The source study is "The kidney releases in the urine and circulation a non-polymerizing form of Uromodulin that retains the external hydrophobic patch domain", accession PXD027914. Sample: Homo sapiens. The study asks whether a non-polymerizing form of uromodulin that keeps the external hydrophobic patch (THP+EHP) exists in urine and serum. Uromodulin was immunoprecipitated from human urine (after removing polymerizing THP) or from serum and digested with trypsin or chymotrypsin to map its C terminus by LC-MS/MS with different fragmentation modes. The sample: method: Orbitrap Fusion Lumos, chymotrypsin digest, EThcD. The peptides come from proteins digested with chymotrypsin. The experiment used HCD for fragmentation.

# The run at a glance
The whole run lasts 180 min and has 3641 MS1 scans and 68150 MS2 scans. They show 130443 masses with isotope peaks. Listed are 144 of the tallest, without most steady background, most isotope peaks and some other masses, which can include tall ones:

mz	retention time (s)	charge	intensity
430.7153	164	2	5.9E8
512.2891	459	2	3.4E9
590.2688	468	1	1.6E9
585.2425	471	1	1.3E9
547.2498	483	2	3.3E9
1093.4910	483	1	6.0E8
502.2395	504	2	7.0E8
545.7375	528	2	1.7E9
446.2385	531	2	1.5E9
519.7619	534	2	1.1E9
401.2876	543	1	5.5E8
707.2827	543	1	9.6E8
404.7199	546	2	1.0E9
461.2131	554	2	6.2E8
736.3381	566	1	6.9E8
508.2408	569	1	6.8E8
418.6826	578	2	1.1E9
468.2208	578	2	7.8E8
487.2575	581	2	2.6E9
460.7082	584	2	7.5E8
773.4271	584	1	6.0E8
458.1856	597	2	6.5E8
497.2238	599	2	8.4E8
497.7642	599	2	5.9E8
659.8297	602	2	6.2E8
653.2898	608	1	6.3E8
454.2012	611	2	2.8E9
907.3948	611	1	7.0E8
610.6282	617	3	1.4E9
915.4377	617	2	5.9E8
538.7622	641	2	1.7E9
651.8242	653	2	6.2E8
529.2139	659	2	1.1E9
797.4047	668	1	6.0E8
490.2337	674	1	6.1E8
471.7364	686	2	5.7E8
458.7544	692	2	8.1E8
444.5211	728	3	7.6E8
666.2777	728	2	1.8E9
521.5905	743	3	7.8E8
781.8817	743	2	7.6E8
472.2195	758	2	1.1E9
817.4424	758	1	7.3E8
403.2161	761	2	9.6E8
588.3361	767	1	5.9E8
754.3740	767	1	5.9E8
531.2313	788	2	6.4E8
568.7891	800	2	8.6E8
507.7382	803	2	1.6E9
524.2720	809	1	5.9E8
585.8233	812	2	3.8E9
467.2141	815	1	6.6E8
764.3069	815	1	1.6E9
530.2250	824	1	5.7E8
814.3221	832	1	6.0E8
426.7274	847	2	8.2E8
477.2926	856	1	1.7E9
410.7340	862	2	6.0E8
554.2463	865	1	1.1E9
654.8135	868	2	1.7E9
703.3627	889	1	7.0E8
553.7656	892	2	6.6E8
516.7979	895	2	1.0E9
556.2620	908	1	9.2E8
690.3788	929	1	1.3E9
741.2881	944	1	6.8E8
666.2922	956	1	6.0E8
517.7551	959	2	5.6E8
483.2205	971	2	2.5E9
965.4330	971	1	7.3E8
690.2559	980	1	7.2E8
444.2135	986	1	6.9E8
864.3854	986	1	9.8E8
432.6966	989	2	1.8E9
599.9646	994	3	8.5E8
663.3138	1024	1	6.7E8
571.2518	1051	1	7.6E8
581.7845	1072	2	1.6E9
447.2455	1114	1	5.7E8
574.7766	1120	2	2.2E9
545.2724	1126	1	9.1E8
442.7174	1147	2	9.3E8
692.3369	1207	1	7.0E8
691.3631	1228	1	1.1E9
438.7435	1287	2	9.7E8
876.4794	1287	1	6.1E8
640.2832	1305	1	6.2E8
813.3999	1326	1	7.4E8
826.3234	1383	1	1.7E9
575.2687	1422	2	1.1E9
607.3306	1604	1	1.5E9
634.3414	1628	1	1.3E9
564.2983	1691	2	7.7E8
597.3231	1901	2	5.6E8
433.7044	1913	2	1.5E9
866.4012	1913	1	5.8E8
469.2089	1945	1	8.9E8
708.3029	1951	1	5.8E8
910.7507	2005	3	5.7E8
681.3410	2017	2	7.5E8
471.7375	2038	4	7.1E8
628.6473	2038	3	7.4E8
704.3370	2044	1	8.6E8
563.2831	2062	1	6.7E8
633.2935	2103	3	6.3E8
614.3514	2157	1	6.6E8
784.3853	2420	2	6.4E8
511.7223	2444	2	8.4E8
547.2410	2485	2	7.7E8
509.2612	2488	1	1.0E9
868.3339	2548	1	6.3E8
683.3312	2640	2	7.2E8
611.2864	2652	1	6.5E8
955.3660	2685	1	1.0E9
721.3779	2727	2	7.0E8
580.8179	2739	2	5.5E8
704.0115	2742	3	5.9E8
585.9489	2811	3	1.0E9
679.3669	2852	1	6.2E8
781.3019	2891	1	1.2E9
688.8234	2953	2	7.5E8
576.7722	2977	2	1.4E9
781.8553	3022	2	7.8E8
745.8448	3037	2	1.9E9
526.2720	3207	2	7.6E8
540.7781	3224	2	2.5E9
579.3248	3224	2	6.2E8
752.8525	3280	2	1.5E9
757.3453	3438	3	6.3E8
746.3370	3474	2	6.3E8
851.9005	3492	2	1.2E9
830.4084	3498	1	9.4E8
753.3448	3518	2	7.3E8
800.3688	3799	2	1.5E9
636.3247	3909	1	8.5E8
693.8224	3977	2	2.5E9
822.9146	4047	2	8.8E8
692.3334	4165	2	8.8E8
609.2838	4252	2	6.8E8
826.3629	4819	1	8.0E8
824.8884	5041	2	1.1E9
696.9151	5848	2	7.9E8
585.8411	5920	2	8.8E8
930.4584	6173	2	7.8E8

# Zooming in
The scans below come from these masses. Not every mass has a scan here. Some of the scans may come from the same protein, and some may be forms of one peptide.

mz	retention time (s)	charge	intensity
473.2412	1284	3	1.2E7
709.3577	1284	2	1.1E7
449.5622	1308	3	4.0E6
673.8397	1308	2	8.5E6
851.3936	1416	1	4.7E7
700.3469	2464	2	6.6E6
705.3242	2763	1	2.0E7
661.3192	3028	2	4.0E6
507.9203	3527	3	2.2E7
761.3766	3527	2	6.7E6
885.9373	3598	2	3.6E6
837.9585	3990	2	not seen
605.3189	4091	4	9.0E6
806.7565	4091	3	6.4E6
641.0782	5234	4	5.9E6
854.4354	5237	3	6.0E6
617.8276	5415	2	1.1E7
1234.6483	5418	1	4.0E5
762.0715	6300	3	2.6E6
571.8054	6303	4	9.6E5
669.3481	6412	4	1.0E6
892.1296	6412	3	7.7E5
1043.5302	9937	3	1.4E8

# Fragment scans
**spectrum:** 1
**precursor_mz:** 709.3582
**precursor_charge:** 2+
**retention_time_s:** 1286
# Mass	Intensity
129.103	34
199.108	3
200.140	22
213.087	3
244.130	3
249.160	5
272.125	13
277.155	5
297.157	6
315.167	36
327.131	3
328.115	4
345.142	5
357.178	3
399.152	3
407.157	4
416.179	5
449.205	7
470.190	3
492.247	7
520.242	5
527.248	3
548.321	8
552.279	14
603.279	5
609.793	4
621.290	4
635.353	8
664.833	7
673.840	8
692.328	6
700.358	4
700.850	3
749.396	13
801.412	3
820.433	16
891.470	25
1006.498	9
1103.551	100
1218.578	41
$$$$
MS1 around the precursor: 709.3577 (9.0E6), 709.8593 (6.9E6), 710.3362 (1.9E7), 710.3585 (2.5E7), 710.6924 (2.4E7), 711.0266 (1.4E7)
Identified fragments: 548.321 [y4]; 635.353 [y5]; 749.396 [y6]; 820.433 [y7]; 891.470 [y8]; 1006.498 [y9]; 1103.551 [y10]; 552.279 [y10^2+]; 1218.578 [y11]; 609.793 [y11^2+]; 673.840 [y12^2+]; 200.140 [b2]; 315.167 [b3]; 527.248 [b5]; 664.833 [y12-H2O^2+]; 297.157 [b3-H2O]; 700.358 [precursor-H2O^2+]; 700.850 [precursor-NH3^2+]; 213.087 [int(DP)]; 244.130 [int(KD)]; 328.115 [int(DPD)]; 399.152 [int(DPDA)]
Hits:
1) AKDPDAANSPIRY | 99%

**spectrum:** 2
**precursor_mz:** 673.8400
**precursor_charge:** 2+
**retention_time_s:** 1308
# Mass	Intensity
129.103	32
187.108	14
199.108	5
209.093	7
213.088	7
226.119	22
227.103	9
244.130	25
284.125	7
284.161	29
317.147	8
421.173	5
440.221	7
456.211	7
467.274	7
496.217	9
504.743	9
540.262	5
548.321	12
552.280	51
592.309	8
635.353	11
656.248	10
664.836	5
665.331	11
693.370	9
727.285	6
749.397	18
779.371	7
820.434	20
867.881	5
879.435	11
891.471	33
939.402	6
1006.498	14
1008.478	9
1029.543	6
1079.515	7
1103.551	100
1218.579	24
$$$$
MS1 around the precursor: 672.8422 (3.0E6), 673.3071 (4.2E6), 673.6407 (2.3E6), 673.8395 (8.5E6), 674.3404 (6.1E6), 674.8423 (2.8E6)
Against scan 1, this peptide measures about 71.04 Da lighter. Recurring here: that scan's y5, y6, y7, y8, y9, y10, y10^2+ and y11. Shifted by that mass: that scan's b3 to 244.130 (b2 here), b5 to 456.211 (b4 here).
Identified fragments: 548.321 [y4]; 635.353 [y5]; 749.397 [y6]; 820.434 [y7]; 891.471 [y8]; 1006.498 [y9]; 1103.551 [y10]; 552.280 [y10^2+]; 1218.579 [y11]; 244.130 [b2]; 456.211 [b4]; 226.119 [b2-H2O]; 227.103 [b2-NH3]; 664.836 [precursor-H2O^2+]; 665.331 [precursor-NH3^2+]; 213.088 [int(DP)]; 284.125 [int(PDA)]
Hits:
1) KDPDAANSPIRY | 99%

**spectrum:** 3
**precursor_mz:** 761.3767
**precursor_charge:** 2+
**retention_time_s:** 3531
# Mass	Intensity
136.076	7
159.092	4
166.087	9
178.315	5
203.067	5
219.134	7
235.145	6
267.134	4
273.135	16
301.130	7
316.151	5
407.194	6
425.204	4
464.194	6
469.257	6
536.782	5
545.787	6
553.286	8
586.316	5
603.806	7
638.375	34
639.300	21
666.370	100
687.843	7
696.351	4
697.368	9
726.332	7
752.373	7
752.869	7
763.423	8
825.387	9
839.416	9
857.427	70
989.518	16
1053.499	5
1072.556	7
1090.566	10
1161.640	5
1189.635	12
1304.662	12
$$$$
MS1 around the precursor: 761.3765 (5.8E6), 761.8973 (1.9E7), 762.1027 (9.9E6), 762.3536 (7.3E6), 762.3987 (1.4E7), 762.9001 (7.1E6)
Identified fragments: 166.087 [y1]; 469.257 [y3]; 697.368 [y5]; 603.806 [y9^2+]; 316.151 [b3]; 825.387 [b7]; 1053.499 [b9]; 752.373 [precursor-H2O^2+]; 752.869 [precursor-NH3^2+]
Hits:
1) SIDRHTDLDRFF | 90%
Apparently also in the isolation window: ARNPNLPPETVDSL [z=2] - 219.134 [y2]; 553.286 [b5]; 666.370 [b6]; 763.423 [b7]; 857.427 [y8]; 989.518 [b9]; 1090.566 [b10]; 1189.635 [b11]; 1304.662 [b12]

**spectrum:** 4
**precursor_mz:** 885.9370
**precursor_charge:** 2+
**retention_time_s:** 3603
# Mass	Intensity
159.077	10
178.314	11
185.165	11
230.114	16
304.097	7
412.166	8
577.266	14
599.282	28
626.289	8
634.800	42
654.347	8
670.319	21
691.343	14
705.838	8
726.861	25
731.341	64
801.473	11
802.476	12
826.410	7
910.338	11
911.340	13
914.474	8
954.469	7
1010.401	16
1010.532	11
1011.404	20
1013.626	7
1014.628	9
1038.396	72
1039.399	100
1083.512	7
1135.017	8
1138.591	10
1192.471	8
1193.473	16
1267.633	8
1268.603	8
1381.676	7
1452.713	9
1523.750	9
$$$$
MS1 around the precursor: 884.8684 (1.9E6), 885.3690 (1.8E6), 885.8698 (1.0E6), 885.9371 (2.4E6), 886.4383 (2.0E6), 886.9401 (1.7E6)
Identified fragments: 1010.532 [b9]; 1138.591 [b10]; 1267.633 [b11]; 1381.676 [b12]; 691.343 [b12^2+]; 1452.713 [b13]; 726.861 [b13^2+]; 1523.750 [b14]; 826.410 [b16^2+]; 159.077 [y2-H2O]; 230.114 [y3-H2O]
Hits:
1) LAPSYIHEVQENAAAGT | 90%

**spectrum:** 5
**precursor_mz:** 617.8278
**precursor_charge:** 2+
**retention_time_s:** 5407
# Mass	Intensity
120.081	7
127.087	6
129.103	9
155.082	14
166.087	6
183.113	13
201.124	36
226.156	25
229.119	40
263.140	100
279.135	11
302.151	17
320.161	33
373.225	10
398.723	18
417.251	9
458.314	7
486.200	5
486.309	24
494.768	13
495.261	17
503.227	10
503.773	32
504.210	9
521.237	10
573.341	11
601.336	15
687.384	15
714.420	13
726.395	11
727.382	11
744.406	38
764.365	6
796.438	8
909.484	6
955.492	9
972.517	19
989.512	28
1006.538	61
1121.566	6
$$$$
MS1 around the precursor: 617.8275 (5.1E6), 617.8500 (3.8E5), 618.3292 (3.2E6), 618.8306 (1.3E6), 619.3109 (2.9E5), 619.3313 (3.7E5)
Identified fragments: 166.087 [y1]; 263.140 [y2]; 320.161 [y3]; 521.237 [y5]; 909.484 [y8]; 1006.538 [y9]; 503.773 [y9^2+]; 1121.566 [y10]; 229.119 [b2]; 601.336 [b5]; 714.420 [b6]; 972.517 [b9]; 302.151 [y3-H2O]; 503.227 [y5-H2O]; 504.210 [y5-NH3]; 764.365 [y7-NH3]; 989.512 [y9-NH3]; 494.768 [y9-H2O^2+]; 495.261 [y9-NH3^2+]; 955.492 [b9-NH3]; 201.124 [a2]; 573.341 [a5]; 127.087 [int(GP-CO)]; 155.082 [int(GP)]; 226.156 [int(PK)]; 373.225 [int(PKF)]; 486.309 [int(PKFI)]; 687.384 [int(PKFISN)]; 120.081 [Imm-F]
Hits:
1) IDPKFISNGPF | 99%

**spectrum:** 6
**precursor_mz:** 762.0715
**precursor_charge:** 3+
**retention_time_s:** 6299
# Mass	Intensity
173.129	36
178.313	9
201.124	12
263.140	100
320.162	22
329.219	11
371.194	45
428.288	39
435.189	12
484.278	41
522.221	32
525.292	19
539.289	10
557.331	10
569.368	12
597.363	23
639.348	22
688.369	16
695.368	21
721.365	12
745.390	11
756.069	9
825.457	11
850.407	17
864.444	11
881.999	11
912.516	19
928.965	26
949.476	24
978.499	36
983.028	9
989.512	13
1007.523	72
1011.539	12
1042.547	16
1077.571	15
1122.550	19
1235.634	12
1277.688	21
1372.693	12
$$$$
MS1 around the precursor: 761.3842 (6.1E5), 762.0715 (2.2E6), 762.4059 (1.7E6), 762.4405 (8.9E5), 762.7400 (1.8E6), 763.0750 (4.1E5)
Identified fragments: 263.140 [y2]; 320.162 [y3]; 435.189 [y4]; 522.221 [y5]; 1007.523 [y9]; 1122.550 [y10]; 1235.634 [y11]; 1372.693 [y12]; 864.444 [y16^2+]; 928.965 [y17^2+]; 978.499 [y18^2+]; 1042.547 [y19^2+]; 695.368 [y19^3+]; 201.124 [b2]; 329.219 [b3]; 428.288 [b4]; 557.331 [b5]; 912.516 [b9]; 525.292 [b10^2+]; 1277.688 [b12]; 639.348 [b12^2+]; 825.457 [b15^2+]; 881.999 [b16^2+]; 983.028 [b18^2+]; 1011.539 [b19^2+]; 989.512 [y9-H2O]; 173.129 [a2]; 756.069 [precursor-H2O^3+]; 371.194 [int(VEAA)]; 688.369 [int(PKFISN(deam))]
Hits:
1) SLKVEAANVHIDPKFISN(deam)GPF | 99%

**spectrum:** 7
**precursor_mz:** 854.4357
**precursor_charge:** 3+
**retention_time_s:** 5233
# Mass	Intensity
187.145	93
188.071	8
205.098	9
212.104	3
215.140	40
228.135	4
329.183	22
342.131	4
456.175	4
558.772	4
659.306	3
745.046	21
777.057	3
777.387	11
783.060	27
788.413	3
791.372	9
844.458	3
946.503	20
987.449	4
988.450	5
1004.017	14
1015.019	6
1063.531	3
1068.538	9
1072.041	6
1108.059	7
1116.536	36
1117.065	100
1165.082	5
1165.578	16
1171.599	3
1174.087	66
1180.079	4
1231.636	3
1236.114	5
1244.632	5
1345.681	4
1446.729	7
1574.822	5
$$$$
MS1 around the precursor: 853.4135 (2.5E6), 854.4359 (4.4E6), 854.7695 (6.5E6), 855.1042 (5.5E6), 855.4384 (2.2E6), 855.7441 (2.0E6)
Identified fragments: 205.098 [y1]; 791.372 [y6]; 1116.536 [y9]; 558.772 [y9^2+]; 1244.632 [y10]; 1345.681 [y11]; 1446.729 [y12]; 1574.822 [y13]; 844.458 [y14^2+]; 946.503 [y16^2+]; 1004.017 [y17^2+]; 1068.538 [y18^2+]; 1117.065 [y19^2+]; 745.046 [y19^3+]; 1174.087 [y20^2+]; 783.060 [y20^3+]; 215.140 [b2]; 329.183 [b3]; 1108.059 [y19-H2O^2+]; 1165.082 [y20-H2O^2+]; 1165.578 [y20-NH3^2+]; 187.145 [a2]; 212.104 [int(NP)]; 228.135 [int(IN)]; 342.131 [int(PED)]; 456.175 [int(NPED)]; 659.306 [int(PEDGFI)]
Hits:
1) TINPEDGFIKTTKPLDREETAW | 99%

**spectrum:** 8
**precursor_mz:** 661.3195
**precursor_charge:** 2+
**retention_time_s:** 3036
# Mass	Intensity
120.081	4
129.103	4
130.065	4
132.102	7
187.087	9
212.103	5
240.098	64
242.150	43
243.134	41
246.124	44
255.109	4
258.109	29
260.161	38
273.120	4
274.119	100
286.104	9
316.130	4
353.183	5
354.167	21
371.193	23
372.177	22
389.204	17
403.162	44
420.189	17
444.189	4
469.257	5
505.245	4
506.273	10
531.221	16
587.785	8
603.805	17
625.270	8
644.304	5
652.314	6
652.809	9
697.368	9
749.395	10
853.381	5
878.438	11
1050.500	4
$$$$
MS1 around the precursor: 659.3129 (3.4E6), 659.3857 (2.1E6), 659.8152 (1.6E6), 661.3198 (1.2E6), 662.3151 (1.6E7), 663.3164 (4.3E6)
Relative to scan 3, the neutral mass is about 200.11 Da lighter. Recurring here: scan 3's y3, y5 and y9^2+. Shifted by that mass: scan 3's b7 to 625.270 (b5 here), b9 to 853.381 (b7 here).
Identified fragments: 469.257 [y3]; 697.368 [y5]; 1050.500 [y8]; 603.805 [y9^2+]; 625.270 [b5]; 853.381 [b7]; 505.245 [b8^2+]; 255.109 [b2-NH3]; 652.314 [precursor-H2O^2+]; 652.809 [precursor-NH3^2+]; 120.081 [Imm-F]
Hits:
1) DRHTDLDRFF | 90%

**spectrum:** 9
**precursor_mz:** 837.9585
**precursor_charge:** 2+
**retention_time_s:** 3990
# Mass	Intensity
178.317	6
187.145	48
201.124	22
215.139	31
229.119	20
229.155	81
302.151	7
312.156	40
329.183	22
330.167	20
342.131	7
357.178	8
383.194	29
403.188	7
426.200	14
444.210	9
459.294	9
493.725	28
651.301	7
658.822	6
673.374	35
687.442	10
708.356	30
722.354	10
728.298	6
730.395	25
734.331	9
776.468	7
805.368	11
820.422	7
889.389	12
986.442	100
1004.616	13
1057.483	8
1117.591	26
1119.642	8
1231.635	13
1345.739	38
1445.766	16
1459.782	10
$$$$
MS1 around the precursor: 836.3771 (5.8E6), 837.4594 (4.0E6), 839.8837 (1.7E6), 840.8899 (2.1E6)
Identified fragments: 229.155 [y2]; 687.442 [y6]; 1004.616 [y9]; 1119.642 [y10]; 1345.739 [y12]; 673.374 [y12^2+]; 1459.782 [y13]; 730.395 [y13^2+]; 215.139 [b2]; 329.183 [b3]; 1445.766 [b13]; 312.156 [b3-NH3]; 187.145 [a2]; 342.131 [int(PED)]; 459.294 [int(KTTK)]
Hits:
1) TINPEDGFIKTTKPL picked at isotope +1 | 90%

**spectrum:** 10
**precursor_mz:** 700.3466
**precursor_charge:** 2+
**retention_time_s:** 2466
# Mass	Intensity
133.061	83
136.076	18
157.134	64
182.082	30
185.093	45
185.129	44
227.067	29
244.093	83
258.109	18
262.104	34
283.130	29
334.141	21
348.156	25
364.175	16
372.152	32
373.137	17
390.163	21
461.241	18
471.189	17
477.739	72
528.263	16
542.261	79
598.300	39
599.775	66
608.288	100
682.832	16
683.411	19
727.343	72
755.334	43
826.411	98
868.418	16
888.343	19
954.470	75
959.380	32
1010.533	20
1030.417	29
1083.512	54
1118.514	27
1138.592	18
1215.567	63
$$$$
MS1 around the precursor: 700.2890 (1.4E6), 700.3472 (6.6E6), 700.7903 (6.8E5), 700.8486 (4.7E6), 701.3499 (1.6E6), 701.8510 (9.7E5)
Identified fragments: 133.061 [y1]; 262.104 [y2]; 390.163 [y3]; 755.334 [y6]; 868.418 [y7]; 1118.514 [y9]; 1215.567 [y10]; 608.288 [y10^2+]; 185.129 [b2]; 1010.533 [b9]; 1138.592 [b10]; 244.093 [y2-H2O]; 372.152 [y3-H2O]; 373.137 [y3-NH3]; 599.775 [y10-NH3^2+]; 157.134 [a2]; 185.093 [int(PS)]; 258.109 [int(QE)]; 348.156 [int(PSY)]; 461.241 [int(PSYI)]; 598.300 [int(PSYIH)]; 727.343 [int(PSYIHE)]; 136.076 [Imm-Y]
Hits:
1) LAPSYIHEVQEN | 99%

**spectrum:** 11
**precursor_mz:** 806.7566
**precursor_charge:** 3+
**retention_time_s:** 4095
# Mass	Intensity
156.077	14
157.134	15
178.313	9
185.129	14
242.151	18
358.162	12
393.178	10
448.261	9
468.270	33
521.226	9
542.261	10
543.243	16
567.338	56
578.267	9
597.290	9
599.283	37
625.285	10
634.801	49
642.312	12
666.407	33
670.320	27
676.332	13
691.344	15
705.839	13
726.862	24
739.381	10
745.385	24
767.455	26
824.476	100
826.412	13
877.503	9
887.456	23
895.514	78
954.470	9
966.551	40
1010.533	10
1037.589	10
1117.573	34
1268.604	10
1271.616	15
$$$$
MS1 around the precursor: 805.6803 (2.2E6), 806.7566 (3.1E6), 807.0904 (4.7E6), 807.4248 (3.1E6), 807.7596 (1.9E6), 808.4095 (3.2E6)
Compared with scan 4, the neutral mass is about 647.39 Da heavier. Shared peaks include scan 4's b9, b12^2+, b13^2+ and b16^2+.
Identified fragments: 156.077 [y1]; 468.270 [y4]; 567.338 [y5]; 666.407 [y6]; 767.455 [y7]; 824.476 [y8]; 895.514 [y9]; 448.261 [y9^2+]; 966.551 [y10]; 1037.589 [y11]; 887.456 [y17^2+]; 1117.573 [y21^2+]; 745.385 [y21^3+]; 185.129 [b2]; 1010.533 [b9]; 691.344 [b12^2+]; 726.862 [b13^2+]; 826.412 [b16^2+]; 877.503 [y9-H2O]; 157.134 [a2]
Hits:
1) LAPSYIHEVQENAAAGTVVGRVH | 99%

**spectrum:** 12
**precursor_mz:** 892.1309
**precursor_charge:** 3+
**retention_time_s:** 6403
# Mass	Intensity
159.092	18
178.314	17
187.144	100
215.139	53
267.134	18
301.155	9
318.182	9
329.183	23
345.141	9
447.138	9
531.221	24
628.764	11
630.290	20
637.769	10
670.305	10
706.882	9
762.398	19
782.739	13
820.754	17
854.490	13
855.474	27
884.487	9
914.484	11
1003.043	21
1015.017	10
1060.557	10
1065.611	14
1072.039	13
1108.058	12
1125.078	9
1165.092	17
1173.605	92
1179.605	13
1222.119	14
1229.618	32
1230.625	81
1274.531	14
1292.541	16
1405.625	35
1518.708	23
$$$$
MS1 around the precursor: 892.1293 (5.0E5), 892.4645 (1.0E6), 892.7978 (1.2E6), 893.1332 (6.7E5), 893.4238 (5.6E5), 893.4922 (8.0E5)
Compared with scan 7, the neutral mass is about 113.09 Da heavier. Shared peaks include that scan's b2 and b3. Moved by the same mass, divided by the ion's charge: scan 7's y1 to 318.182 (y2 here), y9 to 1229.618 (y10 here), y16^2+ to 1003.043 (y17^2+ here), y17^2+ to 1060.557 (y18^2+ here), y18^2+ to 1125.078 (y19^2+ here).
Identified fragments: 318.182 [y2]; 1229.618 [y10]; 1003.043 [y17^2+]; 1060.557 [y18^2+]; 1125.078 [y19^2+]; 1173.605 [y20^2+]; 782.739 [y20^3+]; 1230.625 [y21^2+]; 820.754 [y21^3+]; 215.139 [b2]; 329.183 [b3]; 670.305 [b6]; 1165.092 [y20-NH3^2+]; 1222.119 [y21-NH3^2+]; 187.144 [a2]; 159.092 [Imm-W]
Hits:
1) TINPEDGFIKTTKPLDREETAWL | 90%

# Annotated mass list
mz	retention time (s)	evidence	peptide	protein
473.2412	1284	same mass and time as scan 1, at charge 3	AKDPDAANSPIRY	CDH11
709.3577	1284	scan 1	AKDPDAANSPIRY	CDH11
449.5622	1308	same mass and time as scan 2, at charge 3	KDPDAANSPIRY	CDH11
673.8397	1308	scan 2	KDPDAANSPIRY	CDH11
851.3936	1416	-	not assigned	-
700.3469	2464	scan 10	LAPSYIHEVQEN	CDH11
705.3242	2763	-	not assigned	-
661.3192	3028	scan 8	DRHTDLDRFF	CDH11
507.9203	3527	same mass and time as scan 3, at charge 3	SIDRHTDLDRFF	CDH11
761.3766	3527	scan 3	SIDRHTDLDRFF	CDH11
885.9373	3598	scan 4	LAPSYIHEVQENAAAGT	CDH11
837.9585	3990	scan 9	TINPEDGFIKTTKPL picked at isotope +1	CDH11
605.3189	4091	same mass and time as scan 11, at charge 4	LAPSYIHEVQENAAAGTVVGRVH	CDH11
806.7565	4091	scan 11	LAPSYIHEVQENAAAGTVVGRVH	CDH11
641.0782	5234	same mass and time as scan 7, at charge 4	TINPEDGFIKTTKPLDREETAW	CDH11
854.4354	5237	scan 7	TINPEDGFIKTTKPLDREETAW	CDH11
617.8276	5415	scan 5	IDPKFISNGPF	CDH11
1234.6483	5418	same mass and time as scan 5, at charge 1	IDPKFISNGPF	CDH11
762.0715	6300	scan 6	SLKVEAANVHIDPKFISN(deam)GPF	CDH11
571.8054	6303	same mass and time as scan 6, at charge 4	SLKVEAANVHIDPKFISN(deam)GPF	CDH11
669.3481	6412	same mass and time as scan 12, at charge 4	TINPEDGFIKTTKPLDREETAWL	CDH11
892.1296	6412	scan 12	TINPEDGFIKTTKPLDREETAWL	CDH11
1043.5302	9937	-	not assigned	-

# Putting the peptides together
- Scans 1, 2, 3, 4, 5, 6, 7, 8, 9, 10, 11 and 12: 12 peptides of Cadherin-11 (CDH11, P55287). These scans cover residues 344-364 and 384-454 of its 796 residues.